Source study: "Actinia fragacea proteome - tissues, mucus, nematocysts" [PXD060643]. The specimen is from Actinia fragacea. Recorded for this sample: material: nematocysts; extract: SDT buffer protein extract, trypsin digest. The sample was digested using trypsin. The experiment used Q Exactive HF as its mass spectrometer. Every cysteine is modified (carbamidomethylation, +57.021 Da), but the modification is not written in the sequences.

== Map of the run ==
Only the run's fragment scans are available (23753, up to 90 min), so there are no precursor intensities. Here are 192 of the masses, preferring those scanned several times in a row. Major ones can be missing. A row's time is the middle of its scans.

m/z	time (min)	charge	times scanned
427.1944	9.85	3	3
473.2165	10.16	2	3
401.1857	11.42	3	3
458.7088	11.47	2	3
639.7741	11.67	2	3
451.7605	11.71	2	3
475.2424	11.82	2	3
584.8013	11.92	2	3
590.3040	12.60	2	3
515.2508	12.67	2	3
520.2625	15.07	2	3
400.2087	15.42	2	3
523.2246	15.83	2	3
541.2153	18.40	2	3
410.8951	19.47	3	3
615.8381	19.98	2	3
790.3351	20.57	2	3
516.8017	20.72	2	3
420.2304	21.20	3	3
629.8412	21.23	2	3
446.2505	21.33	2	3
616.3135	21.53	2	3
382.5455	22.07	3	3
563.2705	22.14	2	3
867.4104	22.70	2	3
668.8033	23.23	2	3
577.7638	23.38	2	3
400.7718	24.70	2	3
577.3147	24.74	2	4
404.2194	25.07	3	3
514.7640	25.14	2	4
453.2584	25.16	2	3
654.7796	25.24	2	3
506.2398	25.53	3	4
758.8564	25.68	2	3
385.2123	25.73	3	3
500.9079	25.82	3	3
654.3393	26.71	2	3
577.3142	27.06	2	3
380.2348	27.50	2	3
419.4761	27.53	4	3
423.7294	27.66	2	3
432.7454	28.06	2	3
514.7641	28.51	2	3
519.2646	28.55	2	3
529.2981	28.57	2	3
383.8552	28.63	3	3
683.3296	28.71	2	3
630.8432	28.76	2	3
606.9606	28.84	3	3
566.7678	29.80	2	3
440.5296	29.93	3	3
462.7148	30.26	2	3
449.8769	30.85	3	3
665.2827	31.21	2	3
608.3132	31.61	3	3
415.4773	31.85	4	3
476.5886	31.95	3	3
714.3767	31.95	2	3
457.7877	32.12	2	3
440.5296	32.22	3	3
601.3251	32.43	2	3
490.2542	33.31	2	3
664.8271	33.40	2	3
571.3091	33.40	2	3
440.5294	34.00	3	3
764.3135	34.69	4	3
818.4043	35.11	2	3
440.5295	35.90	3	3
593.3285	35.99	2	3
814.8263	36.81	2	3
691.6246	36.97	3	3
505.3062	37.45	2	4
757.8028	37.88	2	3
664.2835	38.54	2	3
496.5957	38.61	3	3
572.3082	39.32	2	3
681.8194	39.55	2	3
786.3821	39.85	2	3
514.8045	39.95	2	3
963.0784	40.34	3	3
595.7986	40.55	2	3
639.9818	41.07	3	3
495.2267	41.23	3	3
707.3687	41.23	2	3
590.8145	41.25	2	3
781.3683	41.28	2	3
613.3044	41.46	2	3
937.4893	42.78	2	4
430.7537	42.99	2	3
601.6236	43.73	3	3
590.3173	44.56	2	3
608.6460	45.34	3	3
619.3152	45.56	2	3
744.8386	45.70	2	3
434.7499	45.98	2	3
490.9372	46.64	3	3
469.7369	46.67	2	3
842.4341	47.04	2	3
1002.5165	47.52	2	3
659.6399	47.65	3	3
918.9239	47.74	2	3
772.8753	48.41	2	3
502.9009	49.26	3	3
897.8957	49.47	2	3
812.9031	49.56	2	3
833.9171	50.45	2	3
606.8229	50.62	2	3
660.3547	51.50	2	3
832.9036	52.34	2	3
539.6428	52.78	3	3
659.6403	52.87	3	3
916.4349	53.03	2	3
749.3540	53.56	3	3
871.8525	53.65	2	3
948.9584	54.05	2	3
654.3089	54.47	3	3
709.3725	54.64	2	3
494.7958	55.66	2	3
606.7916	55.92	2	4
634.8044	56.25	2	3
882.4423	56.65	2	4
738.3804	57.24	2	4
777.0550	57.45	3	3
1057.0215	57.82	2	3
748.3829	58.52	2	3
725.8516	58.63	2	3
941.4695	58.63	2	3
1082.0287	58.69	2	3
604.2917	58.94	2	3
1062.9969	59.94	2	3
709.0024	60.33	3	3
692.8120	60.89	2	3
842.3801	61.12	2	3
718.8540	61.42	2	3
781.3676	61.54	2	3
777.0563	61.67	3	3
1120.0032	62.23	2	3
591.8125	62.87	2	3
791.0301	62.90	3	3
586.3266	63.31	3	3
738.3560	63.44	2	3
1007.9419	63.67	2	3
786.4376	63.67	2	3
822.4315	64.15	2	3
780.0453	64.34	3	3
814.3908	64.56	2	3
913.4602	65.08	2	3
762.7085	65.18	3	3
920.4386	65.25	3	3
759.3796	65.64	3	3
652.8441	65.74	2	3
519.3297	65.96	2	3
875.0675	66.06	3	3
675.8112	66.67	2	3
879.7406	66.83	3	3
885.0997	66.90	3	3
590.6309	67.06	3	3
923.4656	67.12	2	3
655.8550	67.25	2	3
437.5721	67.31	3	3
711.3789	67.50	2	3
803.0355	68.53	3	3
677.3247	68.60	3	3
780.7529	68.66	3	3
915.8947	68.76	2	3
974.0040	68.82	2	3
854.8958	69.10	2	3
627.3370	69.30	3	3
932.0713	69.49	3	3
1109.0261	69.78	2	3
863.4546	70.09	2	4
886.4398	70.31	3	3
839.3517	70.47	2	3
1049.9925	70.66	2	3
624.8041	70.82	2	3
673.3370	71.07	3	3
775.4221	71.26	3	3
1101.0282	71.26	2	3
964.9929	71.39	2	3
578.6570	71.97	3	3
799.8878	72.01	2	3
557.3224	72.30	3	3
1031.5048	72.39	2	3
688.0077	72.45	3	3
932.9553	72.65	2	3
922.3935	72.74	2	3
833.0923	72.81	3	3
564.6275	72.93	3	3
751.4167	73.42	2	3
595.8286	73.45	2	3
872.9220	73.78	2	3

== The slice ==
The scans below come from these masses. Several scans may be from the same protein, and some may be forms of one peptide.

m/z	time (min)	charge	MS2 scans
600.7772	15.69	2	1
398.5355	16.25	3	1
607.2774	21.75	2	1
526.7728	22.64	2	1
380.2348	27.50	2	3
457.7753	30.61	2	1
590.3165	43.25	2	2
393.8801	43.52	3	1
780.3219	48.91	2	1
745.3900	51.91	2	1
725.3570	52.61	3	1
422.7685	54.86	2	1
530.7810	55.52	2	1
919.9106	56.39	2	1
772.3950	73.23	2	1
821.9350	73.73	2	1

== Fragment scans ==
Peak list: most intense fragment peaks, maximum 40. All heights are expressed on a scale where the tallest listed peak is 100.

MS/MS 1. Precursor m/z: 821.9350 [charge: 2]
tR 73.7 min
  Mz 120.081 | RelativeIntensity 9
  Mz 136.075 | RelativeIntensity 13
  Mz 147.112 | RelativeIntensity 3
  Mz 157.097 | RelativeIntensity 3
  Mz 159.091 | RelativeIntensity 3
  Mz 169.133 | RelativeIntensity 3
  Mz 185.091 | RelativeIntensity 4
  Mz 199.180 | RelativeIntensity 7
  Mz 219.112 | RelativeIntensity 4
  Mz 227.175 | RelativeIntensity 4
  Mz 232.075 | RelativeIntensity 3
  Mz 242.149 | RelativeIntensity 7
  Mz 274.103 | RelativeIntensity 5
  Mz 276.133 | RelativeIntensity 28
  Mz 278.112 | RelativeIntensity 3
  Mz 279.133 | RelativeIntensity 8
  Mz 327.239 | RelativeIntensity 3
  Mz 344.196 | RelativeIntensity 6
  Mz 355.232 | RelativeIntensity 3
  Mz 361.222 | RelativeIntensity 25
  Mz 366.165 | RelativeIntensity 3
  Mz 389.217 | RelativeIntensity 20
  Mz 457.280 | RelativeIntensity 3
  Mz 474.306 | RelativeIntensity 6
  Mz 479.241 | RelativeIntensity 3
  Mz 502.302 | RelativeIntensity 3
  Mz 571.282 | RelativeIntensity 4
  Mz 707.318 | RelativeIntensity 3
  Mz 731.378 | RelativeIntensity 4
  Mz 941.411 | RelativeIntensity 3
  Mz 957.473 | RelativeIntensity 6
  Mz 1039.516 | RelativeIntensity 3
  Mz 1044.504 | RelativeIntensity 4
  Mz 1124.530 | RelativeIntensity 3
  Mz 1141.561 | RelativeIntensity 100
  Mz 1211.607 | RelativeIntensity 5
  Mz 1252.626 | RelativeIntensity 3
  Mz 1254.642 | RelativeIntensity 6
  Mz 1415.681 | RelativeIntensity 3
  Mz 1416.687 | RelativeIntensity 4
Best candidate: FAGLIPSPELQEWR (99%)
Ion assignments: 731.38 = y5; 957.47 = y7 +PE; 479.24 = y7++; 1044.50 = y8 +S; 1141.56 = y9 +P; 571.28 = y9++; 1254.64 = y10 +I; 219.11 = b2 +FA; 276.13 = b3 +G; 389.22 = b4 +L; 502.30 = b5 +I; 1124.53 = y9-NH3; 361.22 = a4; 474.31 = a5; 157.10 = int PS-CO; 185.09 = int PS; 199.18 = int LI-CO; 227.18 = int LI; 242.15 = int LQ; 355.23 = int AGLI; 120.08 = imm F; 159.09 = imm W

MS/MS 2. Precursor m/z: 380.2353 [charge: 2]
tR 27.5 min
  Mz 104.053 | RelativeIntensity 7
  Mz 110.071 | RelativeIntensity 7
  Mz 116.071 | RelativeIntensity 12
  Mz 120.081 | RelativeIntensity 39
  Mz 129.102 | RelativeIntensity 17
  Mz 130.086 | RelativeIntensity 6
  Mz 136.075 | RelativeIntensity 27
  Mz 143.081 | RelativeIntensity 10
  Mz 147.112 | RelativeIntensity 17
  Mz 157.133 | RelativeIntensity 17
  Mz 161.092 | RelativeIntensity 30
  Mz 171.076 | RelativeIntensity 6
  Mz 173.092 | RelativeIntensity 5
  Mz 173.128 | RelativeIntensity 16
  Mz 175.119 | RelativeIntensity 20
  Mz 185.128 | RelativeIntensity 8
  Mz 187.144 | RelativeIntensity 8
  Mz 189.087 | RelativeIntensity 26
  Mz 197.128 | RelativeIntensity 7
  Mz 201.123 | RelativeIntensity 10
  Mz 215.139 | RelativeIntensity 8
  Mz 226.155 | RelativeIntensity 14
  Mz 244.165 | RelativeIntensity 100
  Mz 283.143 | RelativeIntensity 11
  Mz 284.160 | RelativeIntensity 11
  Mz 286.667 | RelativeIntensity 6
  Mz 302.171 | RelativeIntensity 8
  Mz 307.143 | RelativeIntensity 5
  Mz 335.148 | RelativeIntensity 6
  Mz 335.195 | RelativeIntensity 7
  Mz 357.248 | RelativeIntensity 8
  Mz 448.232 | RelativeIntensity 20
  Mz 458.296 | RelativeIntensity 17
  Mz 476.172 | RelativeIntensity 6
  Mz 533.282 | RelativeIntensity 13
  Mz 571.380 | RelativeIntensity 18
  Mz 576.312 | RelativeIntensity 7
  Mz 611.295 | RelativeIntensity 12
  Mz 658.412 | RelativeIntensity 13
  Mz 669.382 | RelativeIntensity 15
Best candidate: TSITIPK (99%)
Ion assignments: 147.11 = y1 +K; 244.17 = y2 +P; 357.25 = y3 +I; 458.30 = y4 +T; 571.38 = y5 +I; 658.41 = y6 +S; 189.09 = b2 +TS; 302.17 = b3 +I; 129.10 = y1-H2O; 130.09 = y1-NH3; 226.16 = y2-H2O; 171.08 = b2-H2O; 284.16 = b3-H2O; 161.09 = a2; 173.13 = int SI-CO; 187.14 = int IT-CO; 197.13 = int IT-H2O; 201.12 = int SI; 215.14 = int IT

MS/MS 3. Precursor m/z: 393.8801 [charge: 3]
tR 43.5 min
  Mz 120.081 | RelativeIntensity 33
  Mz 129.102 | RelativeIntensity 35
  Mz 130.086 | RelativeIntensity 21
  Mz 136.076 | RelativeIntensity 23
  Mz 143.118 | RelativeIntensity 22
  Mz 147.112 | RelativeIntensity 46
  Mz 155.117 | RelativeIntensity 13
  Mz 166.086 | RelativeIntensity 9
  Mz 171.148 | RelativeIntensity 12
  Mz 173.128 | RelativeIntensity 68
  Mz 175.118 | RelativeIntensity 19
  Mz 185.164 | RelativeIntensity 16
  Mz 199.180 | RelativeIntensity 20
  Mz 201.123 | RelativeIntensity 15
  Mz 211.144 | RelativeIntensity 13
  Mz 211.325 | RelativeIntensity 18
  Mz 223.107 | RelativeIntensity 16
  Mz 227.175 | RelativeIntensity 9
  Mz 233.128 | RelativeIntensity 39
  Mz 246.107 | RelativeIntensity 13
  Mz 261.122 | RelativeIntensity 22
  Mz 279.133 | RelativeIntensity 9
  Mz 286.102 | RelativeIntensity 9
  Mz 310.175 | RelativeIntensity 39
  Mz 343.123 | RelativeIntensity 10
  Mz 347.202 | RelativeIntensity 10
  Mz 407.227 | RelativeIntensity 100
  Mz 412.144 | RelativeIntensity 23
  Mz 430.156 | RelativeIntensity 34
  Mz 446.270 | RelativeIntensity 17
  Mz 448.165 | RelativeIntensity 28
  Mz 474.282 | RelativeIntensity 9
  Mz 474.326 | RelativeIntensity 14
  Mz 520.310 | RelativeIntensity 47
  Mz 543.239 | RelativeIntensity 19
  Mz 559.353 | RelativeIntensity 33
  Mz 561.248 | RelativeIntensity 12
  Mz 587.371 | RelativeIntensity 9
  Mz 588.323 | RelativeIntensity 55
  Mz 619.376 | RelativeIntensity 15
Best candidate: SGTSDIVLPYK (99%)
Ion assignments: 147.11 = y1 +K; 310.18 = y2 +Y; 407.23 = y3 +P; 520.31 = y4 +L; 619.38 = y5 +V; 246.11 = b3 +SGT; 448.17 = b5 +SD; 561.25 = b6 +I; 129.10 = y1-H2O; 130.09 = y1-NH3; 430.16 = b5-H2O; 543.24 = b6-H2O; 211.14 = int LP; 233.13 = int PY-CO; 261.12 = int PY; 136.08 = imm Y

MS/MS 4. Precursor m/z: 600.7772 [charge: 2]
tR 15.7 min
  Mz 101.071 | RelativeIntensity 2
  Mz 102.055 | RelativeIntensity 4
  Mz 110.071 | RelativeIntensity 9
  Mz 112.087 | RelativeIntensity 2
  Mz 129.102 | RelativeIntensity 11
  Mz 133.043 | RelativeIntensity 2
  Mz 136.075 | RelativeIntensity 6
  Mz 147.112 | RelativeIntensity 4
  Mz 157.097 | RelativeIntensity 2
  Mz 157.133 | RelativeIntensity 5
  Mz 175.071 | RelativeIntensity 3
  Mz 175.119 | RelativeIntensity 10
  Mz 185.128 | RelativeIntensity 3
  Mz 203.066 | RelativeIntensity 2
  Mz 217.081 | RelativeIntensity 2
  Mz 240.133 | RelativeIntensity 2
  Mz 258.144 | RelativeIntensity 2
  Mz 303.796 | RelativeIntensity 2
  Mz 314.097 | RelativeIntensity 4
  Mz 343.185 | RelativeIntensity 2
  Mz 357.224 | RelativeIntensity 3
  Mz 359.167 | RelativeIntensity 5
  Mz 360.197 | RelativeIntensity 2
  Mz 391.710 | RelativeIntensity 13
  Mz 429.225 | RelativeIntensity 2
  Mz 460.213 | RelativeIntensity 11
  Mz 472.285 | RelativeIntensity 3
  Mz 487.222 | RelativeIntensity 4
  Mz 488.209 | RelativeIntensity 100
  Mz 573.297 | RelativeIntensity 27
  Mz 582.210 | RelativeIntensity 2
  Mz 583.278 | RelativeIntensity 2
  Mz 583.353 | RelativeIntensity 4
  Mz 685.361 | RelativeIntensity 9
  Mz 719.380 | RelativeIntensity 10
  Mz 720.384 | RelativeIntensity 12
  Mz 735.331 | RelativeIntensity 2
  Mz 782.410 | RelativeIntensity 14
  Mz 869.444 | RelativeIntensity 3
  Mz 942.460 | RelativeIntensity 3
Best candidate: DSESPPVEGQR (90%)
Ion assignments: 175.12 = y1 +R; 360.20 = y3 +GQ; 685.36 = y6 +PVE; 343.19 = y6++; 782.41 = y7 +P; 391.71 = y7++; 869.44 = y8 +S; 203.07 = b2 +DS; 314.10 = b3-H2O; 175.07 = a2; 101.07 = imm Q; 102.06 = imm E; 112.09 = imm R-NH3

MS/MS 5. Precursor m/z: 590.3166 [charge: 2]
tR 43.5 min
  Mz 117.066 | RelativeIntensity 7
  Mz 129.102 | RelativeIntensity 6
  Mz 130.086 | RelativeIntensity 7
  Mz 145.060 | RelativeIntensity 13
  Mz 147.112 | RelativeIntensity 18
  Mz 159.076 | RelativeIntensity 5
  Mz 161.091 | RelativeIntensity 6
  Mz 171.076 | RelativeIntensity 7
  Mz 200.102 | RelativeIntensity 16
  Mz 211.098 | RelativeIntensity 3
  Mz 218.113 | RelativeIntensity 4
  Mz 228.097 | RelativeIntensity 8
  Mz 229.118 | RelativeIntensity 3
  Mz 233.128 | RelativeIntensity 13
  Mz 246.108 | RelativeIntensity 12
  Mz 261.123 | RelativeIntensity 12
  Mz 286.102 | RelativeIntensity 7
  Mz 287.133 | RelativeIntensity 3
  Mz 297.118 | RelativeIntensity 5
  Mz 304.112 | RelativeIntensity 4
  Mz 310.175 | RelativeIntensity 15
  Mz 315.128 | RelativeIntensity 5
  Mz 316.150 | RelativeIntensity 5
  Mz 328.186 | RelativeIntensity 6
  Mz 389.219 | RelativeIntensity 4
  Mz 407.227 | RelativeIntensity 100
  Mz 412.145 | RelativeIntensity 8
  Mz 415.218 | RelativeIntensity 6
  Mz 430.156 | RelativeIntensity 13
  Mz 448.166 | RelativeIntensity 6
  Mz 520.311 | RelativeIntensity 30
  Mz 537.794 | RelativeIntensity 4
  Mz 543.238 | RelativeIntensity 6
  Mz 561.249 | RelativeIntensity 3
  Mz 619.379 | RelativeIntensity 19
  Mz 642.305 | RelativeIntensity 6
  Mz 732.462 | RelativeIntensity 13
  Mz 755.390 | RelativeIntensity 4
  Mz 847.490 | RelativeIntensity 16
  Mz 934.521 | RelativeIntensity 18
The same neutral mass as scan 3, at another charge and at about the same time. The peaks in common include that scan's b3, b5, b6, y1, y2, y3, y4 and y5.
Best candidate: SGTSDIVLPYK (99%)
Ion assignments: 147.11 = y1 +K; 310.18 = y2 +Y; 407.23 = y3 +P; 520.31 = y4 +L; 619.38 = y5 +V; 732.46 = y6 +I; 847.49 = y7 +D; 934.52 = y8 +S; 145.06 = b2 +SG; 246.11 = b3 +T; 448.17 = b5 +SD; 561.25 = b6 +I; 129.10 = y1-H2O; 130.09 = y1-NH3; 389.22 = y3-H2O; 537.79 = y10-H2O++; 228.10 = b3-H2O; 315.13 = b4-H2O; 430.16 = b5-H2O; 543.24 = b6-H2O; 642.31 = b7-H2O; 755.39 = b8-H2O; 117.07 = a2; 218.11 = a3; 159.08 = int GT; 229.12 = int DI; 233.13 = int PY-CO; 261.12 = int PY; 286.10 = int TSD-H2O; 304.11 = int TSD; 316.15 = int SDI; 328.19 = int DIV; 415.22 = int SDIV

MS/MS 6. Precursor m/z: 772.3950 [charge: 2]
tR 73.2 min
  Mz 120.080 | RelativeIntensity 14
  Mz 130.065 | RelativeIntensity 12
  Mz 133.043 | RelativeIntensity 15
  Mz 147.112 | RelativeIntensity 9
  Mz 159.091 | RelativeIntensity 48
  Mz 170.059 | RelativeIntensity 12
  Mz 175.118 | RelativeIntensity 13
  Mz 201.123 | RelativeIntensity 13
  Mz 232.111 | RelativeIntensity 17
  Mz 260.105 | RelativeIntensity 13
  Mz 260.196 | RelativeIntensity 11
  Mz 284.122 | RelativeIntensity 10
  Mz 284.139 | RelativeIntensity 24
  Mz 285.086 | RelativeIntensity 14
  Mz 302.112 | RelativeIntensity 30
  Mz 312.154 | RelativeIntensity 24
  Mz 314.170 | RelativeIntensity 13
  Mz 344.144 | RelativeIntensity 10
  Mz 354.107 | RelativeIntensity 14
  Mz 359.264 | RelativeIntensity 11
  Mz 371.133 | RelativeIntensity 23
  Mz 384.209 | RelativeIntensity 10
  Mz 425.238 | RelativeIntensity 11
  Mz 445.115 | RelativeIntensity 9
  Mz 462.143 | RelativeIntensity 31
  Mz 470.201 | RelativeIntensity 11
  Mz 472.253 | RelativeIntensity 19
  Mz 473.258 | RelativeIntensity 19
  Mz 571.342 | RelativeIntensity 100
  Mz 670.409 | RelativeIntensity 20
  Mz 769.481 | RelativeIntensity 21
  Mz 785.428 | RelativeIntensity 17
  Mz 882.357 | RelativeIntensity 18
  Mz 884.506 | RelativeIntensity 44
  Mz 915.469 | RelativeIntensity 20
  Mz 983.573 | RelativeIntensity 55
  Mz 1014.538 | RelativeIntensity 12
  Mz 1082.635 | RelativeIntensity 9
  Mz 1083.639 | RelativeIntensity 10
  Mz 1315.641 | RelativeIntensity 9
Best candidate: WDCVVDVVPDVIK (99%)
Ion assignments: 147.11 = y1 +K; 260.20 = y2 +I; 359.26 = y3 +V; 571.34 = y5 +PD; 670.41 = y6 +V; 769.48 = y7 +V; 884.51 = y8 +D; 983.57 = y9 +V; 1082.64 = y10 +V; 302.11 = b2 +WD; 462.14 = b3 +C; 232.11 = int CV-CO; 260.11 = int CV; 312.15 = int VPD; 314.17 = int VVD; 425.24 = int PDVI; 133.04 = imm C(cam); 159.09 = imm W; 1083.64 = y10 M+1

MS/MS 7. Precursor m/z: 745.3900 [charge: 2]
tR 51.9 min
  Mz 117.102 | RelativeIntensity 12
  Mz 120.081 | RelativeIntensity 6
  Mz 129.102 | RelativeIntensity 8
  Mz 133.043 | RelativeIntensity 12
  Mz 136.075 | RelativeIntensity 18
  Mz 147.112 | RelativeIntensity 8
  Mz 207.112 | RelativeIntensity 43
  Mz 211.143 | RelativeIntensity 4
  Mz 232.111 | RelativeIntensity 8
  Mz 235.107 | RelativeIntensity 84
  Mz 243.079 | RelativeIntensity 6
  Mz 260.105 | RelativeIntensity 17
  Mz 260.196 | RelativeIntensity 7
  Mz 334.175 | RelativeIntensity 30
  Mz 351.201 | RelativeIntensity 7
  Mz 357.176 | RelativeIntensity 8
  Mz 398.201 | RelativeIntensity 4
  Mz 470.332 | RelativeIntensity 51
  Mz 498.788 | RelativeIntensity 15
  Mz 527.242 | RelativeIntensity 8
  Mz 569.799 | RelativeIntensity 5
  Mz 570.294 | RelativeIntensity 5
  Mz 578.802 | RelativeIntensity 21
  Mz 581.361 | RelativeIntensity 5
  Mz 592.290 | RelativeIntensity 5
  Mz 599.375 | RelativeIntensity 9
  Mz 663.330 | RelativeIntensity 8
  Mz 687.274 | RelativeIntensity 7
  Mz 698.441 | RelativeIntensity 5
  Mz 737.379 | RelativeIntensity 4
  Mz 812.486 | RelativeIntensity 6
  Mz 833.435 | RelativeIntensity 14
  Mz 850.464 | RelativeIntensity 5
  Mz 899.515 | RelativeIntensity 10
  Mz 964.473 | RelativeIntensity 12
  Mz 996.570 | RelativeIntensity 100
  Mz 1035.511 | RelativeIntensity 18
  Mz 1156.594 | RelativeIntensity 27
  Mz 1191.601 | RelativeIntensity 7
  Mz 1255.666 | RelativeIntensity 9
Best candidate: AYVCPSNVEPLLK (99%)
Ion assignments: 147.11 = y1 +K; 260.20 = y2 +L; 470.33 = y4 +PL; 599.38 = y5 +E; 698.44 = y6 +V; 812.49 = y7 +N; 899.52 = y8 +S; 996.57 = y9 +P; 498.79 = y9++; 1156.59 = y10 +C; 578.80 = y10++; 1255.67 = y11 +V; 235.11 = b2 +AY; 334.18 = b3 +V; 129.10 = y1-H2O; 581.36 = y5-H2O; 569.80 = y10-H2O++; 570.29 = y10-NH3++; 207.11 = a2; 211.14 = int PL; 232.11 = int VC-CO; 260.11 = int VC; 398.20 = int PSNV; 527.24 = int PSNVE; 133.04 = imm C(cam); 136.08 = imm Y

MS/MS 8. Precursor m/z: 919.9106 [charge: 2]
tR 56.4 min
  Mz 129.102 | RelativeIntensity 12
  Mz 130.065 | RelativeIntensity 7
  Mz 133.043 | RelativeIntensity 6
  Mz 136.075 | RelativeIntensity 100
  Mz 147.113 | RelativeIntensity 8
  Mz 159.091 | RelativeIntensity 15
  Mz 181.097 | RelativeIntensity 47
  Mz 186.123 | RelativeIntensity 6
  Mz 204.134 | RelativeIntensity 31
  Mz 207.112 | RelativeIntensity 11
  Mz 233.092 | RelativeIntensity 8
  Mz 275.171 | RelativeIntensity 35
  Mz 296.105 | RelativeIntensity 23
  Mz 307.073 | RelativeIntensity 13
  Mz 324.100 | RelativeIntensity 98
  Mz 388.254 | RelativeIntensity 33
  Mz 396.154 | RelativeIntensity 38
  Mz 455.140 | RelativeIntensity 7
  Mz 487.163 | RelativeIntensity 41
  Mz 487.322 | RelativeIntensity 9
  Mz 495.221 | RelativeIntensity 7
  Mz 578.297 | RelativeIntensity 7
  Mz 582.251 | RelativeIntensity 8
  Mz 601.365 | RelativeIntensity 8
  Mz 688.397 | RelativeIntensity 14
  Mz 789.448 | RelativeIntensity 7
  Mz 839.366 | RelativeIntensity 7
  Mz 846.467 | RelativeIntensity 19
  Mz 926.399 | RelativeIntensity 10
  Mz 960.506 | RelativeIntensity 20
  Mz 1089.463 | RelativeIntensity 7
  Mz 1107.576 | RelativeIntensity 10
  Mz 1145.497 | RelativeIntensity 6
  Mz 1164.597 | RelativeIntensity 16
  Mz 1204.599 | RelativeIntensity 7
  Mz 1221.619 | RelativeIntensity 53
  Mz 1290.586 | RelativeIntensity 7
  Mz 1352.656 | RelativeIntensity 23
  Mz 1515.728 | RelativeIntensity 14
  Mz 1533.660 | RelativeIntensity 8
Best candidate: YCYMGGFNGTSNVLAGK (99%)
Ion assignments: 147.11 = y1 +K; 204.13 = y2 +G; 275.17 = y3 +A; 388.25 = y4 +L; 487.32 = y5 +V; 601.37 = y6 +N; 688.40 = y7 +S; 789.45 = y8 +T; 846.47 = y9 +G; 960.51 = y10 +N; 1107.58 = y11 +F; 1164.60 = y12 +G; 1221.62 = y13 +G; 1352.66 = y14 +M; 1515.73 = y15 +Y; 324.10 = b2 +YC; 487.16 = b3 +Y; 129.10 = y1-H2O; 186.12 = y2-H2O; 1204.60 = y13-NH3; 296.11 = a2; 455.14 = int CYM; 133.04 = imm C(cam); 136.08 = imm Y

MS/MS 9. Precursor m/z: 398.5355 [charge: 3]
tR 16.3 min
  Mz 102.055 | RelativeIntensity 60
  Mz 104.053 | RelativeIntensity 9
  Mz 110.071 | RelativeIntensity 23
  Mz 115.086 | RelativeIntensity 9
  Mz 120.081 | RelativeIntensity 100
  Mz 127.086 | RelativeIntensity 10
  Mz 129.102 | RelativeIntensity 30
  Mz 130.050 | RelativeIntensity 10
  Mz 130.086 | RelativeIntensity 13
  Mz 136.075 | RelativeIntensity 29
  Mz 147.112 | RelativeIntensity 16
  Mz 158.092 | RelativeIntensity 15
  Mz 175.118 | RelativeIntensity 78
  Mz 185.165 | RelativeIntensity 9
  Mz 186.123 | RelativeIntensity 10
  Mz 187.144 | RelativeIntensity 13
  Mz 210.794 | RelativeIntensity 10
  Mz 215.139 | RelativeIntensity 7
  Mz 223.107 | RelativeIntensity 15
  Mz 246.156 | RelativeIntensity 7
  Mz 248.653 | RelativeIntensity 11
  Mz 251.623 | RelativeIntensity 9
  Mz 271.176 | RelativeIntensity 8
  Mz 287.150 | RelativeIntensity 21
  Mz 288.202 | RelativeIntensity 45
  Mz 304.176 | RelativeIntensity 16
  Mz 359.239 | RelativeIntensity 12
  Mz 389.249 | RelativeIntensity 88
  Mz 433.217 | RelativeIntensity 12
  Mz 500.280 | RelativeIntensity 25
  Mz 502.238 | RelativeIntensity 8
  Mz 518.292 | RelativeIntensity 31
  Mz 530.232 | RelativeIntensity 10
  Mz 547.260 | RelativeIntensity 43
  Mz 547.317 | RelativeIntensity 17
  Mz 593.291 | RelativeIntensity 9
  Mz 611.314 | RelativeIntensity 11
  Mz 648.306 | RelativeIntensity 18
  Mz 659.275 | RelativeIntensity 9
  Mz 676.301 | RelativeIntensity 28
Best candidate: FRENEETLR (99%)
Ion assignments: 175.12 = y1 +R; 288.20 = y2 +L; 389.25 = y3 +T; 518.29 = y4 +E; 304.18 = b2 +FR; 433.22 = b3 +E; 547.26 = b4 +N; 676.30 = b5 +E; 158.09 = y1-NH3; 271.18 = y2-NH3; 186.12 = y3-H2O++; 500.28 = y4-H2O; 287.15 = b2-NH3; 530.23 = b4-NH3; 659.28 = b5-NH3; 648.31 = a5; 187.14 = int TL-CO; 215.14 = int TL; 102.06 = imm E; 120.08 = imm F

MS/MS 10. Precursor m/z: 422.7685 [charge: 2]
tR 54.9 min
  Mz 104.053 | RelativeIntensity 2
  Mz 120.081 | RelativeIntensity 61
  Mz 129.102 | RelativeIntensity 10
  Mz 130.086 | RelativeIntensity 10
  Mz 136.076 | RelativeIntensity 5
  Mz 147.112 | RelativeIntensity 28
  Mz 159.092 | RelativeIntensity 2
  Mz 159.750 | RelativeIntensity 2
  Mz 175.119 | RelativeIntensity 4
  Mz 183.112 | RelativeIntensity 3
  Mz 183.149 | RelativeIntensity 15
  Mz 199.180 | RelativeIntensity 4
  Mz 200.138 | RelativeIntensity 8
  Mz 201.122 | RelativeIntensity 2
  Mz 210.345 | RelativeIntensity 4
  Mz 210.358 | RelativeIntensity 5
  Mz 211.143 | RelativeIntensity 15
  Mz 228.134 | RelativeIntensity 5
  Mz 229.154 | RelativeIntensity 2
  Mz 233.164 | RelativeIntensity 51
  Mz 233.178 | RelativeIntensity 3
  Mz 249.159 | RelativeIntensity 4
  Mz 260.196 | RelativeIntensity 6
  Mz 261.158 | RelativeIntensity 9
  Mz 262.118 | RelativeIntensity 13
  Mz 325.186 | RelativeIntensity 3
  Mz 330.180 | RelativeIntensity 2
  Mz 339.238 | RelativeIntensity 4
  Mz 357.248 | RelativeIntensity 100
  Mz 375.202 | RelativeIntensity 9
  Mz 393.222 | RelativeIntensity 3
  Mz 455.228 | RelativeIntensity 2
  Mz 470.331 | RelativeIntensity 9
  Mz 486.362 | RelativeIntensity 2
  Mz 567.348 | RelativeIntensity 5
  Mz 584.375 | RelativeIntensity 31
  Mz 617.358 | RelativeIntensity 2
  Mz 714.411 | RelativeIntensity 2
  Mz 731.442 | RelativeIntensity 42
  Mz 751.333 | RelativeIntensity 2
Best candidate: LFNIPIK (99%)
Ion assignments: 147.11 = y1 +K; 260.20 = y2 +I; 357.25 = y3 +P; 470.33 = y4 +I; 584.38 = y5 +N; 731.44 = y6 +F; 261.16 = b2 +LF; 375.20 = b3 +N; 129.10 = y1-H2O; 130.09 = y1-NH3; 339.24 = y3-H2O; 567.35 = y5-NH3; 714.41 = y6-NH3; 233.16 = a2; 183.15 = int IP-CO; 200.14 = int NI-CO; 211.14 = int IP; 228.13 = int NI; 262.12 = int FN; 325.19 = int NIP; 120.08 = imm F

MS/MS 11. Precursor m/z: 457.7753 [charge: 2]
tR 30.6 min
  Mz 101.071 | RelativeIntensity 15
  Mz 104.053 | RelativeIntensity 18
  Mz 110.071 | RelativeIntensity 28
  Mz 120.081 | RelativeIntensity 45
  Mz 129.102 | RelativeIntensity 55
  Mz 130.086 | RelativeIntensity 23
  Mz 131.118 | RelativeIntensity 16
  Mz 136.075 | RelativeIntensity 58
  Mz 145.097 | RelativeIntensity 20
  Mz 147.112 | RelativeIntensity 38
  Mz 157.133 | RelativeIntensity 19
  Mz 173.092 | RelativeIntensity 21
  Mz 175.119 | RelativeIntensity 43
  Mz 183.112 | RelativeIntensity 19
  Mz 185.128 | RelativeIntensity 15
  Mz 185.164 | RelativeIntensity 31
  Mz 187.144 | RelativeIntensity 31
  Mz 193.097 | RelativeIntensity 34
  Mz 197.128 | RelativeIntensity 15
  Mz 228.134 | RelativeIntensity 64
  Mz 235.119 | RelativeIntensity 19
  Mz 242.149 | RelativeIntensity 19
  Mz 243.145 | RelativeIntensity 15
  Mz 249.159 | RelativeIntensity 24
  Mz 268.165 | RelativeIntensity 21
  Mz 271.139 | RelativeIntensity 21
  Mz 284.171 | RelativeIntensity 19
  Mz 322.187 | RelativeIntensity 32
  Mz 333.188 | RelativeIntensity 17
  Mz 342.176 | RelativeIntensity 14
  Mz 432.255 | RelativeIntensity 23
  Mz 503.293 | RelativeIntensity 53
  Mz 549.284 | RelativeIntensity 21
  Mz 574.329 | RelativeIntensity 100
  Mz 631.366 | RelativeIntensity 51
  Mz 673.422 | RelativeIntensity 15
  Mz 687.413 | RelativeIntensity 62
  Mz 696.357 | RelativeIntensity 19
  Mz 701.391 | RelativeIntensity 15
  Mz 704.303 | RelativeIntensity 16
Best candidate: GAVLAAVASR (99%)
Ion assignments: 175.12 = y1 +R; 333.19 = y3 +AS; 432.26 = y4 +V; 503.29 = y5 +A; 574.33 = y6 +A; 687.41 = y7 +L; 228.13 = b3 +GAV; 243.15 = y5-H2O++; 101.07 = a2; 242.15 = int AAV

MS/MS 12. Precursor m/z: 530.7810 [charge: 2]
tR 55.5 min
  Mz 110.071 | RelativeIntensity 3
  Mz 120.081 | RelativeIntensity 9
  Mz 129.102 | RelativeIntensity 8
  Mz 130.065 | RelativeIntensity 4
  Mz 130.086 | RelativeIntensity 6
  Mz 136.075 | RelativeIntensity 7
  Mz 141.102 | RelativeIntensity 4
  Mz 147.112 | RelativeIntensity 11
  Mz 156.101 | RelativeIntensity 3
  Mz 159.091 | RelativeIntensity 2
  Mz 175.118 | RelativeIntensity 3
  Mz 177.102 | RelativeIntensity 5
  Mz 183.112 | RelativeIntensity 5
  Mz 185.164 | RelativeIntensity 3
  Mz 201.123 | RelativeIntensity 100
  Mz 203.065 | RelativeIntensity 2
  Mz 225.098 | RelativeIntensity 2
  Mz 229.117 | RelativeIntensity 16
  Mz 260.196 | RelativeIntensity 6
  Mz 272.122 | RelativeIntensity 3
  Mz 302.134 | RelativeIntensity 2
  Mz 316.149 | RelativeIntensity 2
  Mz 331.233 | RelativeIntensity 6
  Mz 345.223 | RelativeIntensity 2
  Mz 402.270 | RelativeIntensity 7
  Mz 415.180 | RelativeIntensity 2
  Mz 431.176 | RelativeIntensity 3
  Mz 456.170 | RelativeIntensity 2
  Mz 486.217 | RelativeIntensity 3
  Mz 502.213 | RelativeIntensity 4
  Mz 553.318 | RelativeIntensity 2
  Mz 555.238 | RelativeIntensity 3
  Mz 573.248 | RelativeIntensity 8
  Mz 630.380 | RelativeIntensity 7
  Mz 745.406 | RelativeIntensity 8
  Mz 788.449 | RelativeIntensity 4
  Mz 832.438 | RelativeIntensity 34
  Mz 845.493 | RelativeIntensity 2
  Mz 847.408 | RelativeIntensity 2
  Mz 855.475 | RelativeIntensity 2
Best candidate: VESEQLDIK (80%)
Ion assignments: 147.11 = y1 +K; 260.20 = y2 +I; 745.41 = y6; 832.44 = y7 +S; 229.12 = b2 +VE; 316.15 = b3 +S; 573.25 = b5 +EQ; 129.10 = y1-H2O; 130.09 = y1-NH3; 555.24 = b5-H2O; 201.12 = a2; 486.22 = int EQLD

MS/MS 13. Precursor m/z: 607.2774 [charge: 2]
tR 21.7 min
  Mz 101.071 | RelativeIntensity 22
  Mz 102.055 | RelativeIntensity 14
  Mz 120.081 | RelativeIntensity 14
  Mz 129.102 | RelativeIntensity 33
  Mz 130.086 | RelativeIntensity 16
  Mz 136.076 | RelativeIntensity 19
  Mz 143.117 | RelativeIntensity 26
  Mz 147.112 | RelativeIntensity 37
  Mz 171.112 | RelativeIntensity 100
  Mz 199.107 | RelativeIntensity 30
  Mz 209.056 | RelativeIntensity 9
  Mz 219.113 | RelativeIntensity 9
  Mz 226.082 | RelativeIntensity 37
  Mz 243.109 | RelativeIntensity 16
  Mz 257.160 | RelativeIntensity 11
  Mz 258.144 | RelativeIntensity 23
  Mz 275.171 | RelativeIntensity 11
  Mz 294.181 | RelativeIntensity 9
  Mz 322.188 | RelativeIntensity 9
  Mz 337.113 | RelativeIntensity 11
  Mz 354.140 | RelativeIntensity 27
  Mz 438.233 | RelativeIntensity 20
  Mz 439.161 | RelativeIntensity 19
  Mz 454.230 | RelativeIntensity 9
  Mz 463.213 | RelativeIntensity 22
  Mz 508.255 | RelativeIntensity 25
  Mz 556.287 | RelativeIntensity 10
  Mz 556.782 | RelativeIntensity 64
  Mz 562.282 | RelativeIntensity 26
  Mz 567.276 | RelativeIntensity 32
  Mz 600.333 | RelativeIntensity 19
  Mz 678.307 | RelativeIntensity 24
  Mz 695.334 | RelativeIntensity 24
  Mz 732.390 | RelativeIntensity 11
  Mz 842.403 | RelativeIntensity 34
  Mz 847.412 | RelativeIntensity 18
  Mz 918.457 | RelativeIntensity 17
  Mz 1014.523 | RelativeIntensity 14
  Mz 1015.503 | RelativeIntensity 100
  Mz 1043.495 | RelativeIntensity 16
Best candidate: ENQFQEYQK (99%)
Ion assignments: 147.11 = y1 +K; 275.17 = y2 +Q; 438.23 = y3 +Y; 567.28 = y4 +E; 695.33 = y5 +Q; 842.40 = y6 +F; 129.10 = y1-H2O; 130.09 = y1-NH3; 257.16 = y2-H2O; 258.14 = y2-NH3; 678.31 = y5-NH3; 226.08 = b2-H2O; 354.14 = b3-H2O; 102.06 = a1; 101.07 = imm Q; 120.08 = imm F; 136.08 = imm Y

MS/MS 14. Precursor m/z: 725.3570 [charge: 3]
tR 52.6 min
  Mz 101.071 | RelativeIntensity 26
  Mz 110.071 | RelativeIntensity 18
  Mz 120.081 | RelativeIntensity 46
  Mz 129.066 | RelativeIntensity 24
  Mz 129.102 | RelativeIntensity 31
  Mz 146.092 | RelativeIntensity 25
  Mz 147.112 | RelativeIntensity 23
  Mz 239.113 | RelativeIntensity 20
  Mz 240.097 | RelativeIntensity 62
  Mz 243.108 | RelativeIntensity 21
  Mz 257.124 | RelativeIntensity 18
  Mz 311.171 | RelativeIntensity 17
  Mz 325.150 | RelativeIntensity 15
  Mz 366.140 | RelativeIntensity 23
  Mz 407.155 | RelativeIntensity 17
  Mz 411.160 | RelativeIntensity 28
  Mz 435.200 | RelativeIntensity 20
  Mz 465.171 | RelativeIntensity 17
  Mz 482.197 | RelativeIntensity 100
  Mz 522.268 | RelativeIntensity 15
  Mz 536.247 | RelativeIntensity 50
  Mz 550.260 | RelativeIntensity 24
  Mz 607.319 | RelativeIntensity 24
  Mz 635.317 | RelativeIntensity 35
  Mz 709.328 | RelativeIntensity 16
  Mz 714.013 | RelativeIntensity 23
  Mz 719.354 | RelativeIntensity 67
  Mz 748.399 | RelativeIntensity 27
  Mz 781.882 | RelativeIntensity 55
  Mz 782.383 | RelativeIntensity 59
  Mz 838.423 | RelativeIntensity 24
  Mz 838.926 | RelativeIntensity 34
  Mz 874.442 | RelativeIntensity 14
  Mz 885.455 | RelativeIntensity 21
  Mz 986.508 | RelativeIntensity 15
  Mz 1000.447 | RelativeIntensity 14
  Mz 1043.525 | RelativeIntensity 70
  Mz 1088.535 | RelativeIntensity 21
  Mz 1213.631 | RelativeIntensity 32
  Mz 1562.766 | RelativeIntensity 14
Best candidate: QQGNAIDSFGIGTHLVTCQK (99%)
Ion assignments: 147.11 = y1 +K; 435.20 = y3 +CQ; 536.25 = y4 +T; 635.32 = y5 +V; 748.40 = y6 +L; 885.46 = y7 +H; 986.51 = y8 +T; 1043.53 = y9 +G; 522.27 = y9++; 1213.63 = y11 +GI; 607.32 = y11++; 1562.77 = y14 +DSF; 781.88 = y14++; 838.42 = y15++ +I; 257.12 = b2 +QQ; 129.10 = y1-H2O; 239.11 = b2-H2O; 240.10 = b2-NH3; 411.16 = b4-NH3; 482.20 = b5-NH3; 709.33 = b7-H2O; 1000.45 = b10-H2O; 101.07 = a1; 719.35 = prec-H2O+++; 243.11 = int GNA; 407.16 = int DSFG; 110.07 = imm H; 120.08 = imm F; 782.38 = y14++ M+1; 838.93 = y15++ M+1

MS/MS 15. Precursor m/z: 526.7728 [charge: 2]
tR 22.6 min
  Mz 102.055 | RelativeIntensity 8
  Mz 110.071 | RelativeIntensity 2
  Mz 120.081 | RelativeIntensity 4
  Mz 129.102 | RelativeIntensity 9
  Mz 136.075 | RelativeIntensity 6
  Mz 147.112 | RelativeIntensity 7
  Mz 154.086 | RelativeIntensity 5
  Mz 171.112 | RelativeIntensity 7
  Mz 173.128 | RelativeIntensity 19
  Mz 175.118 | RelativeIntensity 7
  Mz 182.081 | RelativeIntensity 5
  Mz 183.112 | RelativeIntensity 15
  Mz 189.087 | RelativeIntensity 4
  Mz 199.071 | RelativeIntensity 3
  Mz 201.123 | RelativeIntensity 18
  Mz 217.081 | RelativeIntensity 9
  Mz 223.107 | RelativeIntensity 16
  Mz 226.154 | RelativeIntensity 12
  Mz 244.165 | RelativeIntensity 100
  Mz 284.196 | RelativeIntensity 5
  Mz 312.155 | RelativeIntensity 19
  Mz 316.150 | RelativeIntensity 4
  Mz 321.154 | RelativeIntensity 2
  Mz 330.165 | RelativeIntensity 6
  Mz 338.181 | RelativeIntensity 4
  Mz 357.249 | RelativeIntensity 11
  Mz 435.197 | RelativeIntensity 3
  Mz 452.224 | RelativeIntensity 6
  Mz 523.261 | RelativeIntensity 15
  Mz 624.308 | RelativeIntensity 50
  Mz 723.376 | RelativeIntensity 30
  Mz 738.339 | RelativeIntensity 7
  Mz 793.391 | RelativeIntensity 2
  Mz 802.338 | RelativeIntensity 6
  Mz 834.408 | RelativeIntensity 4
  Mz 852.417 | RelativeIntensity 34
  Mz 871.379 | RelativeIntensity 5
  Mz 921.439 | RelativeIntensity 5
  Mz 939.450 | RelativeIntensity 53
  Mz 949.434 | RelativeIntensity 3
Best candidate: ISEVTANYR (99%)
Ion assignments: 175.12 = y1 +R; 338.18 = y2 +Y; 452.22 = y3 +N; 523.26 = y4 +A; 624.31 = y5 +T; 723.38 = y6 +V; 852.42 = y7 +E; 939.45 = y8 +S; 201.12 = b2 +IS; 330.17 = b3 +E; 321.15 = y2-NH3; 435.20 = y3-NH3; 834.41 = y7-H2O; 921.44 = y8-H2O; 183.11 = b2-H2O; 312.16 = b3-H2O; 173.13 = a2; 189.09 = int SE-CO; 199.07 = int SE-H2O; 217.08 = int SE; 316.15 = int SEV; 102.06 = imm E; 136.08 = imm Y

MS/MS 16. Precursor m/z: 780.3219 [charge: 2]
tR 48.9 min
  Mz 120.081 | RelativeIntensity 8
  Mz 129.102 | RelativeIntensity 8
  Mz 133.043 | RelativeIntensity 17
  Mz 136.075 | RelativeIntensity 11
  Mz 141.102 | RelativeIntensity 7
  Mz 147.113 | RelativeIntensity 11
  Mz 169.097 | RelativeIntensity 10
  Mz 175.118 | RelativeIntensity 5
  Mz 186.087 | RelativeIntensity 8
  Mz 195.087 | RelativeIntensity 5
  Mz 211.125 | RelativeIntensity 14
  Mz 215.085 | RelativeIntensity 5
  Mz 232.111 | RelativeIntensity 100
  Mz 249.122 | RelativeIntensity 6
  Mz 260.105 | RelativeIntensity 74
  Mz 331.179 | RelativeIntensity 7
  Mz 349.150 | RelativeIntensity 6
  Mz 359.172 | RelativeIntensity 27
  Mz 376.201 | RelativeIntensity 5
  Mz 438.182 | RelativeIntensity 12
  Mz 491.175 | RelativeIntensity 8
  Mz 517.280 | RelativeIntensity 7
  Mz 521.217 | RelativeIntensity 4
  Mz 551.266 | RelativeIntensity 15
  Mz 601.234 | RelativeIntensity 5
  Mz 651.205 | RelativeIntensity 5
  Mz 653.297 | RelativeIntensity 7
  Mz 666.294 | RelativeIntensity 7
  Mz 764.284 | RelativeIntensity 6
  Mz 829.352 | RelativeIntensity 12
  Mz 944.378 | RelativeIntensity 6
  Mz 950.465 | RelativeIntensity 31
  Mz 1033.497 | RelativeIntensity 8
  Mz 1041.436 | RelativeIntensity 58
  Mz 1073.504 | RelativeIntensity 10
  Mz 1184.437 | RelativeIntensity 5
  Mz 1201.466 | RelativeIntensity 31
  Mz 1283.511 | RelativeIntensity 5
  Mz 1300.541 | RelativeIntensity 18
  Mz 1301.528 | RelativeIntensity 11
Best candidate: CVVCPDYDLCMK (99%)
Ion assignments: 147.11 = y1 +K; 438.18 = y3 +CM; 551.27 = y4 +L; 666.29 = y5 +D; 829.35 = y6 +Y; 944.38 = y7 +D; 1041.44 = y8 +P; 521.22 = y8++; 1201.47 = y9 +C; 601.23 = y9++; 1300.54 = y10 +V; 260.11 = b2 +CV; 359.17 = b3 +V; 129.10 = y1-H2O; 1184.44 = y9-NH3; 1283.51 = y10-NH3; 133.04 = a1; 232.11 = a2; 331.18 = a3; 491.18 = int PDYD; 764.28 = int PDYDLC; 136.08 = imm Y

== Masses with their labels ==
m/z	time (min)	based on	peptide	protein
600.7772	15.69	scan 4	DSESPPVEGQR	Nicotinate phosphoribosyltransferase (A0A6P8HA28)
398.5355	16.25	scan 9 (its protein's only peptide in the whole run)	FRENEETLR	Radixin-like (A0A6P8INX1) (rests on one peptide)
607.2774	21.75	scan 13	ENQFQEYQK	V-type proton ATPase subunit G (A0A6P8HZH9)
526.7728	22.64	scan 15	ISEVTANYR	Transcriptional activator protein Pur-beta-like isoform X1 (A0A6P8IY80)
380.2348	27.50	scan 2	TSITIPK	Transcriptional activator protein Pur-beta-like isoform X1 (A0A6P8IY80)
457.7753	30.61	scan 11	GAVLAAVASR	Peripheral plasma membrane protein CASK-like (A0A6P8I282)
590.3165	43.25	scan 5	SGTSDIVLPYK	DELTA-actitoxin-Aeq1c (A0A6P8H2W4)
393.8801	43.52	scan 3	SGTSDIVLPYK	DELTA-actitoxin-Aeq1c (A0A6P8H2W4)
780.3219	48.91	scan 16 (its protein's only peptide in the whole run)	CVVCPDYDLCMK	Sequestosome-1-like (A0A6P8HLP8) (rests on one peptide)
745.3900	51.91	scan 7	AYVCPSNVEPLLK	Nicotinate phosphoribosyltransferase (A0A6P8HA28)
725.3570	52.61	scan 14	QQGNAIDSFGIGTHLVTCQK	Nicotinate phosphoribosyltransferase (A0A6P8HA28)
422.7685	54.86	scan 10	LFNIPIK	Nicotinate phosphoribosyltransferase (A0A6P8HA28)
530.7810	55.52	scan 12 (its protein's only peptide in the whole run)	VESEQLDIK (uncertain)	Uncharacterized protein LOC116290524 isoform X1 (A0A6P8HAF8), if the peptide is right (rests on one peptide)
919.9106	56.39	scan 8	YCYMGGFNGTSNVLAGK	Nicotinate phosphoribosyltransferase (A0A6P8HA28)
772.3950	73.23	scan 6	WDCVVDVVPDVIK	Dynactin subunit 2-B-like (A0A6P8IH23)
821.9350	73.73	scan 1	FAGLIPSPELQEWR	Peripheral plasma membrane protein CASK-like (A0A6P8I282)

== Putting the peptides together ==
- Scans 1 and 11: 2 peptides of Peripheral plasma membrane protein CASK-like (LOC116295316, A0A6P8I282, Actinia tenebrosa). These scans cover residues 302-311 and 631-644 of its 902 residues.
- Scans 2 and 15: 2 peptides of Transcriptional activator protein Pur-beta-like isoform X1 (LOC116306205, A0A6P8IY80, Actinia tenebrosa). These scans cover residues 219-234 of its 255 residues.
- Scans 4, 7, 8, 10 and 14: 5 peptides of Nicotinate phosphoribosyltransferase (LOC116290418, A0A6P8HA28, Actinia tenebrosa). These scans cover residues 180-203, 363-382, 436-446 and 459-471 of its 539 residues.